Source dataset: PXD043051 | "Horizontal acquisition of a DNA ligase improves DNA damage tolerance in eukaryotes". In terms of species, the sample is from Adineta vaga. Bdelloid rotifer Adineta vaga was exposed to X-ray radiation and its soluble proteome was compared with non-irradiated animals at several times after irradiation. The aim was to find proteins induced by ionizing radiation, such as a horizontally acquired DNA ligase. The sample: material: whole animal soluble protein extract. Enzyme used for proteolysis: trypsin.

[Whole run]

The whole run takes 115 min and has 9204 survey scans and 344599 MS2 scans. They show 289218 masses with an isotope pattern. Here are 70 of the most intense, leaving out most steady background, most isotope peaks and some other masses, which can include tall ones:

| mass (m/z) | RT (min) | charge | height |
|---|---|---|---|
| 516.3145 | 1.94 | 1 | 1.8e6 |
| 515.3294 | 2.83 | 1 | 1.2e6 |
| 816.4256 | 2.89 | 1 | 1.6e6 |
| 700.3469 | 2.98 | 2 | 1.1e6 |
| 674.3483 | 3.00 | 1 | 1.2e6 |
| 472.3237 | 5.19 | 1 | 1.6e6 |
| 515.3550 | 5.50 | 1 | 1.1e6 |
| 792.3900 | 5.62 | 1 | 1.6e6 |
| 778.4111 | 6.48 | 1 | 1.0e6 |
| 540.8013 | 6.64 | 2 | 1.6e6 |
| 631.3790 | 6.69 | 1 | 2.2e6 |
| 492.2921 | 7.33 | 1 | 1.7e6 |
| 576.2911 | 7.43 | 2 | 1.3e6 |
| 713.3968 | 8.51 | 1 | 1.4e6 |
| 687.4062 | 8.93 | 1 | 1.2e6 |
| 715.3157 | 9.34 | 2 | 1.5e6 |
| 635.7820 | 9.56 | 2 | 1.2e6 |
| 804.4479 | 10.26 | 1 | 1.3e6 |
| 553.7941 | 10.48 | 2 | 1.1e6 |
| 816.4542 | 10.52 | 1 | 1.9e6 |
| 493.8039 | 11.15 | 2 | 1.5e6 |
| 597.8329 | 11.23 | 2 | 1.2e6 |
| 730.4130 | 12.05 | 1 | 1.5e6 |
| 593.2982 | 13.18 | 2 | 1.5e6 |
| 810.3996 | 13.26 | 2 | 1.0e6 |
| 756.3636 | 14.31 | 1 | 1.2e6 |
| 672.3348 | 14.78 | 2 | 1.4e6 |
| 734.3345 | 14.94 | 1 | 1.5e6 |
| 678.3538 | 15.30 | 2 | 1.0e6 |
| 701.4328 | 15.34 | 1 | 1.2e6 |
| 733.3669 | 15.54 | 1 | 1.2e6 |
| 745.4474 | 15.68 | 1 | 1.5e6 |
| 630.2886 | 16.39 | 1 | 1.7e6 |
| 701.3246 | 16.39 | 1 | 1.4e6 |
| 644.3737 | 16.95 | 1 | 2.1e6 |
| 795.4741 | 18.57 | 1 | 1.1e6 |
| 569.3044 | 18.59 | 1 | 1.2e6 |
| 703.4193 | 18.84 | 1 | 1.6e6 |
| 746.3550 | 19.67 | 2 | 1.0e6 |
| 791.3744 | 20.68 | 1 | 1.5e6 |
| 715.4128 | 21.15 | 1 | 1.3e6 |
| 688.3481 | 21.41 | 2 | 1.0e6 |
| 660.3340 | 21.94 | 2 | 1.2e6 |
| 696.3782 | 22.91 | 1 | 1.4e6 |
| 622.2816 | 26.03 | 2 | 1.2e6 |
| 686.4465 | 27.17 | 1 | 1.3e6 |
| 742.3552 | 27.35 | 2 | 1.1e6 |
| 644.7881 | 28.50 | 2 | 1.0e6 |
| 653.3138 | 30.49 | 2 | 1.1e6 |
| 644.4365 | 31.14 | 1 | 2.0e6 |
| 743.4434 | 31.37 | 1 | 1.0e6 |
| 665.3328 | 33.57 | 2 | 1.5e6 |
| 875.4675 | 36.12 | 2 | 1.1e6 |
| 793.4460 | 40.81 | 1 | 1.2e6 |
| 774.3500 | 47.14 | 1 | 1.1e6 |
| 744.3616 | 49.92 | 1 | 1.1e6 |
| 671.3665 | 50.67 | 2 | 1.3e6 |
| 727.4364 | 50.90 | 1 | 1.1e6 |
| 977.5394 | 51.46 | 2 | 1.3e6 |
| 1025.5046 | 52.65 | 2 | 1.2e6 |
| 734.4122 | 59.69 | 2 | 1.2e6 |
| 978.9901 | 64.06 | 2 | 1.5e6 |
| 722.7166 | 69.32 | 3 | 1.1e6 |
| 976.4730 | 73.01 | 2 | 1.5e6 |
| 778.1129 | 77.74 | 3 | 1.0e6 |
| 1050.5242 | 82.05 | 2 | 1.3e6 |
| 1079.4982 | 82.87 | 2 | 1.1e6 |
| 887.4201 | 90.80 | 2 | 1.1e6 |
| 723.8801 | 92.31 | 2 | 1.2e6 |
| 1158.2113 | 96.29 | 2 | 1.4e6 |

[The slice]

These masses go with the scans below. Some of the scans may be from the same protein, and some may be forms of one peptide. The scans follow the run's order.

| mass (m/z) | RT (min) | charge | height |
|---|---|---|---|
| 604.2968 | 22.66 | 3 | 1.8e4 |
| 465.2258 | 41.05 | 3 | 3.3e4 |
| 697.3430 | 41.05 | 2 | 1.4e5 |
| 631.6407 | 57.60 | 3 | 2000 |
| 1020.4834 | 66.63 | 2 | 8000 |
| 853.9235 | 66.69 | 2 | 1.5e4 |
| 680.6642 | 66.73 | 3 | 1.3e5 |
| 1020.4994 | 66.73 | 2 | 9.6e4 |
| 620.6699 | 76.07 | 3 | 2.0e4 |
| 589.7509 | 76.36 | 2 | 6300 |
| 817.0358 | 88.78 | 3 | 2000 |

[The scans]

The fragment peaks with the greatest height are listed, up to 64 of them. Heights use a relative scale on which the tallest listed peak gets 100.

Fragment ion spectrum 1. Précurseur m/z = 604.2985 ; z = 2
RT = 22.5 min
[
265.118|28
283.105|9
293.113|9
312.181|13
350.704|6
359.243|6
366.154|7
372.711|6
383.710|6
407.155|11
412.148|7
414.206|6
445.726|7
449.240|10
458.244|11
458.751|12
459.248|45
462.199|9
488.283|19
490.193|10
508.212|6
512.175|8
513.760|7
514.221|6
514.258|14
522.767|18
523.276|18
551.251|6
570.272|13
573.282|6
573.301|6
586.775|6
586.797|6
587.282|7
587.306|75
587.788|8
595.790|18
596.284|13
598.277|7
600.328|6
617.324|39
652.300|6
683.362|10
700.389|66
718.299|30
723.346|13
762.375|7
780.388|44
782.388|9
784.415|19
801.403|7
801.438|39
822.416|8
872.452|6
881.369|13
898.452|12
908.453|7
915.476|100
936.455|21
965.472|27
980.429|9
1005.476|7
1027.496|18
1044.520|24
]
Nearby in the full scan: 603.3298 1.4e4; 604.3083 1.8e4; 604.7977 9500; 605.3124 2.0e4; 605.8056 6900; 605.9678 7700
Assigned peaks: [(265.118, "a2"), (293.113, "b2"), (312.181, "y2"), (350.704, "y5^2+"), (407.155, "b3"), (449.240, "y7-H2O^2+"), (458.244, "y7^2+"), (459.248, "y3"), (490.193, "b4-H2O"), (508.212, "b4"), (513.760, "y8-H2O^2+"), (514.258, "y8-NH3^2+"), (522.767, "y8^2+"), (570.272, "y4-NH3"), (587.306, "y4"), (595.790, "precursor-NH3^2+"), (683.362, "y5-NH3"), (700.389, "y5"), (784.415, "y6-NH3"), (801.438, "y6"), (898.452, "y7-NH3"), (915.476, "y7"), (1027.496, "y8-NH3"), (1044.520, "y8")]
Putative peptide: YENTLQFHR
Probability: 99%
From: 4-hydroxyphenylpyruvate dioxygenase (KXQ929_LOCUS22871, A0A819HJQ7, Adineta steineri)

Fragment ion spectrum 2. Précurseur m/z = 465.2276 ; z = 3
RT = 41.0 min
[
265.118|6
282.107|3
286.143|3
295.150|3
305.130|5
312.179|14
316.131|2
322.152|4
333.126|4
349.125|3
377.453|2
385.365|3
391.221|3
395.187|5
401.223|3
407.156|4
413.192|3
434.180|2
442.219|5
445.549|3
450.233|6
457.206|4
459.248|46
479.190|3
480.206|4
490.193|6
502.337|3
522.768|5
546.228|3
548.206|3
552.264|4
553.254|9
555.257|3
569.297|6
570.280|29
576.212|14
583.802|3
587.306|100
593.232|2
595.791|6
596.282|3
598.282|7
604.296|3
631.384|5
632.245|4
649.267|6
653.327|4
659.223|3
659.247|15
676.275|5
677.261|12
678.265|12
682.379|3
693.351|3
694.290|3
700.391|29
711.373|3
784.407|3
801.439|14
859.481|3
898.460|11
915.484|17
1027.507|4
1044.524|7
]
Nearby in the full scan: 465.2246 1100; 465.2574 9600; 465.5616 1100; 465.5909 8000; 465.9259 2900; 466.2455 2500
Against scan 1, this peptide measures about 186.08 Da heavier. Recurring here: that scan's y2, y3, y4, y5, y6, y7, y8 and y8^2+. Shifted by that mass: scan 1's b2 to 479.190 (b3 here), b3 to 593.232 (b4 here), b4 to 694.290 (b5 here).
Assigned peaks: [(295.150, "y2-NH3"), (312.179, "y2"), (322.152, "a2"), (401.223, "y6^2+"), (407.156, "internal YEN"), (413.192, "internal QFH"), (442.219, "y3-NH3"), (459.248, "y3"), (479.190, "b3"), (522.768, "y8^2+"), (569.297, "y4-H2O"), (570.280, "y4-NH3"), (576.212, "b4-NH3"), (587.306, "y4"), (593.232, "b4"), (595.791, "y9-NH3^2+"), (604.296, "y9^2+"), (676.275, "b5-H2O"), (677.261, "b5-NH3"), (694.290, "b5"), (700.391, "y5"), (784.407, "y6-NH3"), (801.439, "y6"), (898.460, "y7-NH3"), (915.484, "y7"), (1027.507, "y8-NH3"), (1044.524, "y8")]
Putative peptide: WYENTLQFHR
Probability: 99%
From: 4-hydroxyphenylpyruvate dioxygenase (KXQ929_LOCUS22871, A0A819HJQ7, Adineta steineri)

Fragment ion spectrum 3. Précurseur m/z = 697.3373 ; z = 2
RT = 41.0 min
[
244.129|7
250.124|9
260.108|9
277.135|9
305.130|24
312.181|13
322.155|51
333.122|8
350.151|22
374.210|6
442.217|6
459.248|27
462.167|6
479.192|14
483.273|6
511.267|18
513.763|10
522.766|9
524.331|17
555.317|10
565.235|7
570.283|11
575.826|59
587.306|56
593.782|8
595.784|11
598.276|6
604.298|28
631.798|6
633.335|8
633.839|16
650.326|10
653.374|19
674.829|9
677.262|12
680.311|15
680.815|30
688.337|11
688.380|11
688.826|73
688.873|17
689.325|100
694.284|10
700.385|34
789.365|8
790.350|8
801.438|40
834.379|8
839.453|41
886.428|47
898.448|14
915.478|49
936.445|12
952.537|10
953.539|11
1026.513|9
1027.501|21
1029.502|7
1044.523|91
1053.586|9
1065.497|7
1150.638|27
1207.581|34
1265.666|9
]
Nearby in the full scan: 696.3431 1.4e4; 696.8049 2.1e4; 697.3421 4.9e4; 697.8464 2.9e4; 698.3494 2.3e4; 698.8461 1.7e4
The same neutral mass as scan 2, in a different charge state and at about the same time. The peaks in common include scan 2's y3, y4, y5, y6, y7, y8, y8^2+ and y9^2+.
Assigned peaks: [(312.181, "y2"), (322.155, "a2"), (350.151, "b2"), (442.217, "y3-NH3"), (459.248, "y3"), (479.192, "b3"), (513.763, "y8-H2O^2+"), (522.766, "y8^2+"), (570.283, "y4-NH3"), (587.306, "y4"), (595.784, "y9-NH3^2+"), (604.298, "y9^2+"), (677.262, "b5-NH3"), (688.337, "precursor-H2O^2+"), (688.826, "precursor-NH3^2+"), (689.325, "precursor-NH3^2+ 13C"), (694.284, "b5"), (700.385, "y5"), (789.365, "b6-H2O"), (790.350, "b6-NH3"), (801.438, "y6"), (898.448, "y7-NH3"), (915.478, "y7"), (1026.513, "y8-H2O"), (1027.501, "y8-NH3"), (1044.523, "y8"), (1207.581, "y9")]
Putative peptide: WYENTLQFHR
Probability: 99%
From: 4-hydroxyphenylpyruvate dioxygenase (KXQ929_LOCUS22871, A0A819HJQ7, Adineta steineri)

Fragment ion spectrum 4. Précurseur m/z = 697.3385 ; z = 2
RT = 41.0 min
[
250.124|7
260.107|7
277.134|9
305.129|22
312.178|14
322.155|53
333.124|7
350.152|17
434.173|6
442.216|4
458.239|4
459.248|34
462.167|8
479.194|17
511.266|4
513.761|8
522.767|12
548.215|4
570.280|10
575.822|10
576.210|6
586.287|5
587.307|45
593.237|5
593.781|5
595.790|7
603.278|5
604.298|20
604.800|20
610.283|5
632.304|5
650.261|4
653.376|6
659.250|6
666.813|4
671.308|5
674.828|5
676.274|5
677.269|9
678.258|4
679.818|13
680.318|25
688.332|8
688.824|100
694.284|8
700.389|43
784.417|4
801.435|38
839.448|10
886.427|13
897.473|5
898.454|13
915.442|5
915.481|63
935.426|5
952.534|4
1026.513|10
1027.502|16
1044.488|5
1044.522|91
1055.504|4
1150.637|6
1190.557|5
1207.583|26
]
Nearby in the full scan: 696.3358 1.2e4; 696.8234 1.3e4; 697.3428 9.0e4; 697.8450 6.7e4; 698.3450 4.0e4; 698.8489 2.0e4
The same neutral mass as scan 2, in a different charge state and at about the same time. The peaks in common include scan 2's y3, y4, y5, y6, y7, y8, y8^2+ and y9^2+.
Assigned peaks: [(312.178, "y2"), (322.155, "a2"), (350.152, "b2"), (442.216, "y3-NH3"), (458.239, "y7^2+"), (459.248, "y3"), (479.194, "b3"), (513.761, "y8-H2O^2+"), (522.767, "y8^2+"), (570.280, "y4-NH3"), (576.210, "b4-NH3"), (587.307, "y4"), (593.237, "b4"), (595.790, "y9-NH3^2+"), (604.298, "y9^2+"), (604.800, "y9^2+ 13C"), (610.283, "b9^2+"), (676.274, "b5-H2O"), (688.332, "precursor-H2O^2+"), (688.824, "precursor-NH3^2+"), (694.284, "b5"), (700.389, "y5"), (784.417, "y6-NH3"), (801.435, "y6"), (897.473, "y7-H2O"), (898.454, "y7-NH3"), (915.481, "y7"), (935.426, "b7"), (1026.513, "y8-H2O"), (1027.502, "y8-NH3"), (1044.522, "y8"), (1190.557, "y9-NH3"), (1207.583, "y9")]
Putative peptide: WYENTLQFHR
Probability: 99%
From: 4-hydroxyphenylpyruvate dioxygenase (KXQ929_LOCUS22871, A0A819HJQ7, Adineta steineri)

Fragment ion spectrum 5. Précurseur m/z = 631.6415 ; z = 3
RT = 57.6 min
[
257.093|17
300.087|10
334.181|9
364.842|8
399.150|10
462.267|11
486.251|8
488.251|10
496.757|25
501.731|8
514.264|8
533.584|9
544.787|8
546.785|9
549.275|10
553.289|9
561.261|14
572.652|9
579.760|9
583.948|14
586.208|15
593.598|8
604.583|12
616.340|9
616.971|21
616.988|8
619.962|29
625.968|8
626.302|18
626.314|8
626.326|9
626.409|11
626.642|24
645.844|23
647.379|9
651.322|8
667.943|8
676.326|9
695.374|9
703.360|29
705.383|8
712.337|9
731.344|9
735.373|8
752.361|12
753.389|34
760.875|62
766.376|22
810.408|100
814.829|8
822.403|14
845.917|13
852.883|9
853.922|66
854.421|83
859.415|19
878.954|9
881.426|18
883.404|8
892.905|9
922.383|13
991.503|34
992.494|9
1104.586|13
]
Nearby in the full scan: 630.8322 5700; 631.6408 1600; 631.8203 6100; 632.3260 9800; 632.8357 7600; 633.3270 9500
Assigned peaks: [(462.267, "y4"), (625.968, "precursor-NH3^3+"), (626.302, "precursor-NH3^3+ 13C"), (645.844, "y11^2+"), (703.360, "y12^2+"), (735.373, "y6-H2O"), (752.361, "y13-NH3^2+"), (753.389, "y6"), (760.875, "y13^2+"), (810.408, "y14^2+"), (853.922, "y15^2+"), (854.421, "y15^2+ 13C"), (991.503, "y8"), (1104.586, "y9")]
Putative peptide: WSVDDSVIHTQYSSLR
Probability: 99%
From: 4-hydroxyphenylpyruvate dioxygenase (KXQ929_LOCUS22871, A0A819HJQ7, Adineta steineri)

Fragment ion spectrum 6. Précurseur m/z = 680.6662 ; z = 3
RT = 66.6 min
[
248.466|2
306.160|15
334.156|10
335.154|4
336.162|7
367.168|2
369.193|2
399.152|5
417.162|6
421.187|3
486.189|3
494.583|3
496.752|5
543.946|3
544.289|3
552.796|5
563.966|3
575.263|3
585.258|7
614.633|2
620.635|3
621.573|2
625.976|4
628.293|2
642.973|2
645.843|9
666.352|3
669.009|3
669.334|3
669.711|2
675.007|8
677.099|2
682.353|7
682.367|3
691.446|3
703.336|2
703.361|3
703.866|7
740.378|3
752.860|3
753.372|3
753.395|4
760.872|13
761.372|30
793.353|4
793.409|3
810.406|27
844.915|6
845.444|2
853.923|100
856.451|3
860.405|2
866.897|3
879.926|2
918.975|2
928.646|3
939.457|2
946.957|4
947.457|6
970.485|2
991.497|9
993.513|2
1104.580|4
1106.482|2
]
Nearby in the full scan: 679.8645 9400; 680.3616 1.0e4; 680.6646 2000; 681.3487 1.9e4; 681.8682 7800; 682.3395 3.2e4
Relative to scan 5, the neutral mass is about 147.07 Da heavier. The peaks in common include scan 5's y6, y8, y9, y11^2+, y12^2+, y13^2+, y14^2+ and y15^2+.
Assigned peaks: [(306.160, "a2"), (334.156, "b2"), (417.162, "internal SVDD"), (421.187, "b3"), (552.796, "y9^2+"), (645.843, "y11^2+"), (703.361, "y12^2+"), (753.395, "y6"), (760.872, "y13^2+"), (810.406, "y14^2+"), (844.915, "y15-H2O^2+"), (853.923, "y15^2+"), (946.957, "y16^2+"), (947.457, "y16^2+ 13C"), (991.497, "y8"), (1104.580, "y9")]
Putative peptide: FWSVDDSVIHTQYSSLR
Probability: 99%
From: 4-hydroxyphenylpyruvate dioxygenase (KXQ929_LOCUS22871, A0A819HJQ7, Adineta steineri)

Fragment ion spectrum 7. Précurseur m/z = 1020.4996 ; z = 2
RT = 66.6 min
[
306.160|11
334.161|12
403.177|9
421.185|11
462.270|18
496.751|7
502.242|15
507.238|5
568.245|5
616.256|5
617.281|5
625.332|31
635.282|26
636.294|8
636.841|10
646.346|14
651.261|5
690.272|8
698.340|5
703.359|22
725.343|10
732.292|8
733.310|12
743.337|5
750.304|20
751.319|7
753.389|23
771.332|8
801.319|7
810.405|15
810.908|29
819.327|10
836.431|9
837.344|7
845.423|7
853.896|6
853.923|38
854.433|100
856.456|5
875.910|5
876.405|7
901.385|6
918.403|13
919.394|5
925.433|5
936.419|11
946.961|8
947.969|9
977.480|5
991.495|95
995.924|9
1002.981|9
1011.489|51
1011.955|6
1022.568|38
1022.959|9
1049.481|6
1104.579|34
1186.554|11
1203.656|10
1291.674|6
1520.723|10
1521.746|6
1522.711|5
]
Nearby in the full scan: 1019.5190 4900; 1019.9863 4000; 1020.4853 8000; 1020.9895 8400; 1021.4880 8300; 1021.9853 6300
The same neutral mass as scan 6, at another charge and at about the same time. The peaks in common include that scan's b3, y6, y8, y9, y12^2+, y14^2+, y15^2+ and y16^2+.
Assigned peaks: [(306.160, "a2"), (334.161, "b2"), (403.177, "b3-H2O"), (421.185, "b3"), (462.270, "y4"), (502.242, "b4-H2O"), (617.281, "b5-H2O"), (625.332, "y5"), (635.282, "b5"), (636.841, "y11-H2O^2+"), (703.359, "y12^2+"), (732.292, "b6-H2O"), (750.304, "b6"), (753.389, "y6"), (810.405, "y14^2+"), (819.327, "b7-H2O"), (836.431, "y7-H2O"), (837.344, "b7"), (853.923, "y15^2+"), (854.433, "y7"), (918.403, "b8-H2O"), (936.419, "b8"), (946.961, "y16^2+"), (991.495, "y8"), (1011.489, "precursor-H2O^2+"), (1049.481, "b9"), (1104.579, "y9"), (1186.554, "b10"), (1203.656, "y10"), (1520.723, "y13")]
Putative peptide: FWSVDDSVIHTQYSSLR
Probability: 99%
From: 4-hydroxyphenylpyruvate dioxygenase (KXQ929_LOCUS22871, A0A819HJQ7, Adineta steineri)

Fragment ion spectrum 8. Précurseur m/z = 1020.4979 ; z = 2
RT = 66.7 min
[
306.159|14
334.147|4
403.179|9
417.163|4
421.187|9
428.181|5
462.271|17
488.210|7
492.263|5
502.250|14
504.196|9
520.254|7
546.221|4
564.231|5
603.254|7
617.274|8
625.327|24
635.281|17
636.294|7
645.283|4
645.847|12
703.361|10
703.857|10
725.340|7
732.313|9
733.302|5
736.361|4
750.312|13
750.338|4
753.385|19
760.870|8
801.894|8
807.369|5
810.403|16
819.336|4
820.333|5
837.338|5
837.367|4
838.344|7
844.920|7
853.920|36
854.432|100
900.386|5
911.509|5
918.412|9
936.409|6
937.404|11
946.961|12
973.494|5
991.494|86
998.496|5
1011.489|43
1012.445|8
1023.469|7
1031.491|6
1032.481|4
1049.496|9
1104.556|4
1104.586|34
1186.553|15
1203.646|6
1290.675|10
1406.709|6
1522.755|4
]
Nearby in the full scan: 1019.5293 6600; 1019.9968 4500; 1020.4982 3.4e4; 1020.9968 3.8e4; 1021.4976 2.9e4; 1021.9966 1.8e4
Same precursor as scan 7 and at about the same time. The peaks in common include scan 7's y7, y8, y9, y10, y12^2+, y14^2+, y15^2+ and y16^2+.
Assigned peaks: [(306.159, "a2"), (403.179, "b3-H2O"), (417.163, "internal SVDD"), (421.187, "b3"), (462.271, "y4"), (488.210, "internal WSVD"), (492.263, "a4"), (502.250, "b4-H2O"), (520.254, "b4"), (617.274, "b5-H2O"), (625.327, "y5"), (635.281, "b5"), (645.847, "y11^2+"), (703.361, "y12^2+"), (703.857, "y12^2+ 13C"), (736.361, "y6-NH3"), (750.312, "b6"), (753.385, "y6"), (760.870, "y13^2+"), (801.894, "y14-NH3^2+"), (810.403, "y14^2+"), (819.336, "b7-H2O"), (837.338, "b7"), (844.920, "y15-H2O^2+"), (853.920, "y15^2+"), (854.432, "y7"), (918.412, "b8-H2O"), (936.409, "b8"), (946.961, "y16^2+"), (973.494, "y8-H2O"), (991.494, "y8"), (1011.489, "precursor-H2O^2+"), (1031.491, "b9-H2O"), (1049.496, "b9"), (1104.586, "y9"), (1186.553, "b10"), (1203.646, "y10"), (1290.675, "y11")]
Putative peptide: FWSVDDSVIHTQYSSLR
Probability: 99%
From: 4-hydroxyphenylpyruvate dioxygenase (KXQ929_LOCUS22871, A0A819HJQ7, Adineta steineri)

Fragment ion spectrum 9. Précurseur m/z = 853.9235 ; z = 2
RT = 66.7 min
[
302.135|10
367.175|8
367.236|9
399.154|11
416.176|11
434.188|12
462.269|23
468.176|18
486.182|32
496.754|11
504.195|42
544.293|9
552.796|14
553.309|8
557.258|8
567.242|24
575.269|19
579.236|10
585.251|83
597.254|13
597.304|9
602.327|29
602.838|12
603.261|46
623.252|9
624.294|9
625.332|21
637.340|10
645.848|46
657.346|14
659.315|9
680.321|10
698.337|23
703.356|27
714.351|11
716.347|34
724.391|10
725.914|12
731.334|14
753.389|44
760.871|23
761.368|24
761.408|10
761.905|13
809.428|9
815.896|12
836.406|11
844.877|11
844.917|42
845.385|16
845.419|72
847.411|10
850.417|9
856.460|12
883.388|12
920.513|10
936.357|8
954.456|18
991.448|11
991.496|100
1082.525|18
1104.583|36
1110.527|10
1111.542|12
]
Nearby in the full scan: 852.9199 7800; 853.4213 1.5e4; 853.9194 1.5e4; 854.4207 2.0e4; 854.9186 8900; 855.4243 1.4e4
Against scan 5, the neutral mass is about 186.07 Da lighter. The peaks in common include scan 5's y4, y6, y8, y9, y11^2+, y12^2+ and y13^2+.
Assigned peaks: [(302.135, "b3"), (367.175, "internal HTQ"), (399.154, "b4-H2O"), (462.269, "y4"), (486.182, "b5-H2O"), (504.195, "b5"), (552.796, "y9^2+"), (575.269, "a6"), (585.251, "b6-H2O"), (602.327, "y10^2+"), (603.261, "b6"), (625.332, "y5"), (645.848, "y11^2+"), (698.337, "b7-H2O"), (703.356, "y12^2+"), (716.347, "b7"), (753.389, "y6"), (760.871, "y13^2+"), (761.368, "y13^2+ 13C"), (844.917, "precursor-H2O^2+"), (845.419, "precursor-H2O^2+ 13C"), (954.456, "b9"), (991.496, "y8"), (1104.583, "y9")]
Putative peptide: SVDDSVIHTQYSSLR
Probability: 99%
From: 4-hydroxyphenylpyruvate dioxygenase (KXQ929_LOCUS22871, A0A819HJQ7, Adineta steineri)

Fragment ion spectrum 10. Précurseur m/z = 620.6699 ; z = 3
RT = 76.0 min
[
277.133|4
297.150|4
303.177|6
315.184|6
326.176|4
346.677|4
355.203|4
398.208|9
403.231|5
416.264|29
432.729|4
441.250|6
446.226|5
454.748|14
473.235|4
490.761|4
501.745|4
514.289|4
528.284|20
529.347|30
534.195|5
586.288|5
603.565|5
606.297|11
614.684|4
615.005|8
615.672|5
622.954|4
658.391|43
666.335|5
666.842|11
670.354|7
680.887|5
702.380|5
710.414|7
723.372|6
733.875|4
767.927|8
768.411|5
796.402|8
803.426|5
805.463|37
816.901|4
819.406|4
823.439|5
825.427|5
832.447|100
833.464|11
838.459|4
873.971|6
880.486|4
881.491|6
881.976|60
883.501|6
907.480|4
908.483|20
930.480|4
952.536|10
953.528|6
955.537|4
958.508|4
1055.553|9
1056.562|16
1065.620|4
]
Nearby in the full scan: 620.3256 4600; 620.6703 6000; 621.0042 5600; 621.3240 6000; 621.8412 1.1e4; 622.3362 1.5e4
Assigned peaks: [(303.177, "y2"), (326.176, "b3"), (398.208, "b7^2+"), (403.231, "y6^2+"), (416.264, "y3"), (446.226, "b8-NH3^2+"), (454.748, "b8^2+"), (528.284, "b9^2+"), (529.347, "y4"), (615.005, "precursor-NH3^3+"), (658.391, "y5"), (666.335, "b11^2+"), (710.414, "y11^2+"), (767.927, "y12^2+"), (805.463, "y6"), (823.439, "y13-H2O^2+"), (832.447, "y13^2+"), (881.976, "y14^2+"), (908.483, "b8"), (952.536, "y7"), (1055.553, "b9"), (1065.620, "y8")]
Putative peptide: PVEDRPTLFFEIIQR
Probability: 99%
From: 4-hydroxyphenylpyruvate dioxygenase (KXQ929_LOCUS22871, A0A819HJQ7, Adineta steineri)

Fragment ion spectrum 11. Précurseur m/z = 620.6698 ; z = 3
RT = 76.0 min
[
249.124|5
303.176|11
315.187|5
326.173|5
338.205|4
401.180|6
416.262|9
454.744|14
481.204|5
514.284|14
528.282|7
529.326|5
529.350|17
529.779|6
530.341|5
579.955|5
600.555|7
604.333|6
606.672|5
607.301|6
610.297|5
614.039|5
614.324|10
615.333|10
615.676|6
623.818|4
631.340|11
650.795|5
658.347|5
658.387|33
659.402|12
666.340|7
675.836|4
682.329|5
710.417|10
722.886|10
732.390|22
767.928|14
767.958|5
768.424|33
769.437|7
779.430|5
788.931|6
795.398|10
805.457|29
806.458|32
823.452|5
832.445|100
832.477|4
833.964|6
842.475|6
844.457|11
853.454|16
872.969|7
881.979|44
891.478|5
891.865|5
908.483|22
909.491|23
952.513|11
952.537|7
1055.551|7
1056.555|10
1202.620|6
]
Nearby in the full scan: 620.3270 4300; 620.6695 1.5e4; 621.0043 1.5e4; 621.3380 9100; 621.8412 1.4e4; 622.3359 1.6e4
The same precursor as scan 10 and at about the same time. Recurring here: scan 10's y3, y4, y5, y6, y11^2+, y12^2+, y13^2+ and y14^2+.
Assigned peaks: [(303.176, "y2"), (326.173, "b3"), (401.180, "internal EDR"), (416.262, "y3"), (454.744, "b8^2+"), (528.282, "b9^2+"), (529.350, "y4"), (658.387, "y5"), (666.340, "b11^2+"), (710.417, "y11^2+"), (722.886, "b12^2+"), (767.928, "y12^2+"), (779.430, "b13^2+"), (795.398, "b7"), (805.457, "y6"), (823.452, "y13-H2O^2+"), (832.445, "y13^2+"), (872.969, "y14-H2O^2+"), (881.979, "y14^2+"), (908.483, "b8"), (909.491, "b8 13C"), (952.513, "y7"), (1055.551, "b9"), (1202.620, "b10")]
Putative peptide: PVEDRPTLFFEIIQR
Probability: 99%
From: 4-hydroxyphenylpyruvate dioxygenase (KXQ929_LOCUS22871, A0A819HJQ7, Adineta steineri)

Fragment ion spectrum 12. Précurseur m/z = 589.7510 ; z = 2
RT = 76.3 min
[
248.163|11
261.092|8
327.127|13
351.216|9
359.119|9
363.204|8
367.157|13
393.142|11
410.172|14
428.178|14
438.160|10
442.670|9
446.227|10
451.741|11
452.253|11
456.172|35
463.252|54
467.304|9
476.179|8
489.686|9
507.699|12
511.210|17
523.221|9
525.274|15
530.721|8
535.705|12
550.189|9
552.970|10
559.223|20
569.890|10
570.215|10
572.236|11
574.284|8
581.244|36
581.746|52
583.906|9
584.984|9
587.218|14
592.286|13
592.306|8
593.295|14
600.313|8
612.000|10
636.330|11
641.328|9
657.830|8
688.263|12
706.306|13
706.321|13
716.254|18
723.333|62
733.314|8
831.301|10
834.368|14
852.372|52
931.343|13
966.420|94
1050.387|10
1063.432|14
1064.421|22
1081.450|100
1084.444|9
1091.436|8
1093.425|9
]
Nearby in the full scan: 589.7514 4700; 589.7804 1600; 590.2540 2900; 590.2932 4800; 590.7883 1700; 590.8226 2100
Assigned peaks: [(248.163, "y2"), (327.127, "b3"), (359.119, "internal DNE"), (428.178, "a4"), (438.160, "b4-H2O"), (446.227, "y4-NH3"), (456.172, "b4"), (463.252, "y4"), (476.179, "internal MENT"), (574.284, "y5-H2O"), (581.244, "precursor-NH3^2+"), (587.218, "b5"), (592.286, "y5"), (688.263, "a6"), (706.306, "y6-NH3"), (716.254, "b6"), (723.333, "y6"), (834.368, "y7-H2O"), (852.372, "y7"), (931.343, "b8"), (966.420, "y8"), (1063.432, "y9-H2O"), (1064.421, "y9-NH3"), (1081.450, "y9")]
Putative peptide: PDNEMENTTK
Probability: 99%
From: 4-hydroxyphenylpyruvate dioxygenase (KXQ929_LOCUS22871, A0A819HJQ7, Adineta steineri)

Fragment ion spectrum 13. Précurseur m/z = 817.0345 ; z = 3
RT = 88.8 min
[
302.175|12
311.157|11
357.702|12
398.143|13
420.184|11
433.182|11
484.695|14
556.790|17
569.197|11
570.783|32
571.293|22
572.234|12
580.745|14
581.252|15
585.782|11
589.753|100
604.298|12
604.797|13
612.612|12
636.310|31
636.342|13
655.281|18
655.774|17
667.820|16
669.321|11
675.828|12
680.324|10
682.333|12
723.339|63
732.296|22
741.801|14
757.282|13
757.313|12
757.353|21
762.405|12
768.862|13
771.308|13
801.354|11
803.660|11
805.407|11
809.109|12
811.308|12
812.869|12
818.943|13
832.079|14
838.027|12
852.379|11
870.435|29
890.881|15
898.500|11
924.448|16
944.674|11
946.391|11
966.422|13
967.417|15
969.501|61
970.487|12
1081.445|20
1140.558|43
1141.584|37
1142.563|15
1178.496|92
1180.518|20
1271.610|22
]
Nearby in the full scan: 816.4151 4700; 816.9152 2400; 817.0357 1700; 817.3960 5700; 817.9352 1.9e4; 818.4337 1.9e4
Relative to scan 12, the neutral mass is about 1270.59 Da heavier. Recurring here: that scan's y6, y7, y8 and y9.
Assigned peaks: [(570.783, "b10^2+"), (580.745, "y10-H2O^2+"), (581.252, "y10-H2O^2+ 13C"), (589.753, "y10^2+"), (604.298, "b5"), (636.310, "b11^2+"), (655.281, "y11^2+"), (675.828, "b12-H2O^2+"), (723.339, "y6"), (732.296, "y13-NH3^2+"), (757.353, "b6"), (852.379, "y7"), (870.435, "b7"), (966.422, "y8"), (969.501, "b8"), (1081.445, "y9"), (1140.558, "b10"), (1178.496, "y10"), (1271.610, "b11")]
Putative peptide: LDFIDH(ox)IVGNMPDNEMENTTK
Probability: 85%
From: 4-hydroxyphenylpyruvate dioxygenase (KXQ929_LOCUS22871, A0A819HJQ7, Adineta steineri)

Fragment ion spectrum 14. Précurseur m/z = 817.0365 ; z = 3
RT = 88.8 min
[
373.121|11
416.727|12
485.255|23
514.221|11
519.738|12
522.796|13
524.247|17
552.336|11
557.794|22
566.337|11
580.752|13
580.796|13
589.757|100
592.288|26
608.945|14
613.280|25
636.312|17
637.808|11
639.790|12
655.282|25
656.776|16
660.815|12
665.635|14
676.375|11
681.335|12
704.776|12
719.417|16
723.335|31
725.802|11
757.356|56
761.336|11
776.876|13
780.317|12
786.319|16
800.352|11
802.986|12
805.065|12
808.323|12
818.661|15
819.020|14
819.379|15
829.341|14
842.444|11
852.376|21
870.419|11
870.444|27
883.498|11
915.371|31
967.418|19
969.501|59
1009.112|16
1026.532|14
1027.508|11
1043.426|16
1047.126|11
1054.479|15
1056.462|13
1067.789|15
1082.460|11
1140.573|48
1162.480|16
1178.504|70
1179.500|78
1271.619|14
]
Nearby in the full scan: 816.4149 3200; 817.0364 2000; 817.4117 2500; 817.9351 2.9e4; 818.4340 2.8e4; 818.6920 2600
The same precursor as scan 13 and at about the same time. The peaks in common include scan 13's b10, b11, b11^2+, y6, y7, y10, y10^2+ and y11^2+.
Assigned peaks: [(485.255, "b8^2+"), (580.752, "y10-H2O^2+"), (589.757, "y10^2+"), (592.288, "y5"), (636.312, "b11^2+"), (655.282, "y11^2+"), (723.335, "y6"), (757.356, "b6"), (842.444, "a7"), (852.376, "y7"), (870.444, "b7"), (969.501, "b8"), (1026.532, "b9"), (1140.573, "b10"), (1178.504, "y10"), (1179.500, "y10 13C"), (1271.619, "b11")]
Putative peptide: LDFIDH(ox)IVGNMPDNEMENTTK
Probability: 90%
From: 4-hydroxyphenylpyruvate dioxygenase (KXQ929_LOCUS22871, A0A819HJQ7, Adineta steineri)

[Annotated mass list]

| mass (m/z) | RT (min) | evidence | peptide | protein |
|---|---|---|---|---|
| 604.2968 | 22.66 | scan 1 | YENTLQFHR | 4-hydroxyphenylpyruvate dioxygenase (A0A819HJQ7) |
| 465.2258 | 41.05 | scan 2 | WYENTLQFHR | 4-hydroxyphenylpyruvate dioxygenase (A0A819HJQ7) |
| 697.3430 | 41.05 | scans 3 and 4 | WYENTLQFHR | 4-hydroxyphenylpyruvate dioxygenase (A0A819HJQ7) |
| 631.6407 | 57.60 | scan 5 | WSVDDSVIHTQYSSLR | 4-hydroxyphenylpyruvate dioxygenase (A0A819HJQ7) |
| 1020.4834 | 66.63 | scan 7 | FWSVDDSVIHTQYSSLR | 4-hydroxyphenylpyruvate dioxygenase (A0A819HJQ7) |
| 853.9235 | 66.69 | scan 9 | SVDDSVIHTQYSSLR | 4-hydroxyphenylpyruvate dioxygenase (A0A819HJQ7) |
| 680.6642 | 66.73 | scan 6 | FWSVDDSVIHTQYSSLR | 4-hydroxyphenylpyruvate dioxygenase (A0A819HJQ7) |
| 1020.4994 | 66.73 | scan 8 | FWSVDDSVIHTQYSSLR | 4-hydroxyphenylpyruvate dioxygenase (A0A819HJQ7) |
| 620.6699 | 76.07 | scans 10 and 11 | PVEDRPTLFFEIIQR | 4-hydroxyphenylpyruvate dioxygenase (A0A819HJQ7) |
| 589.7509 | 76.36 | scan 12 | PDNEMENTTK | 4-hydroxyphenylpyruvate dioxygenase (A0A819HJQ7) |
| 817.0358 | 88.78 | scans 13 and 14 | LDFIDH(ox)IVGNMPDNEMENTTK | 4-hydroxyphenylpyruvate dioxygenase (A0A819HJQ7) |

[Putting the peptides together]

- Scans 1, 2, 3, 4, 5, 6, 7, 8, 9, 10, 11, 12, 13 and 14: 8 peptides of 4-hydroxyphenylpyruvate dioxygenase (KXQ929_LOCUS22871, A0A819HJQ7, Adineta steineri). These scans cover residues 171-218 and 332-346 of its 374 residues.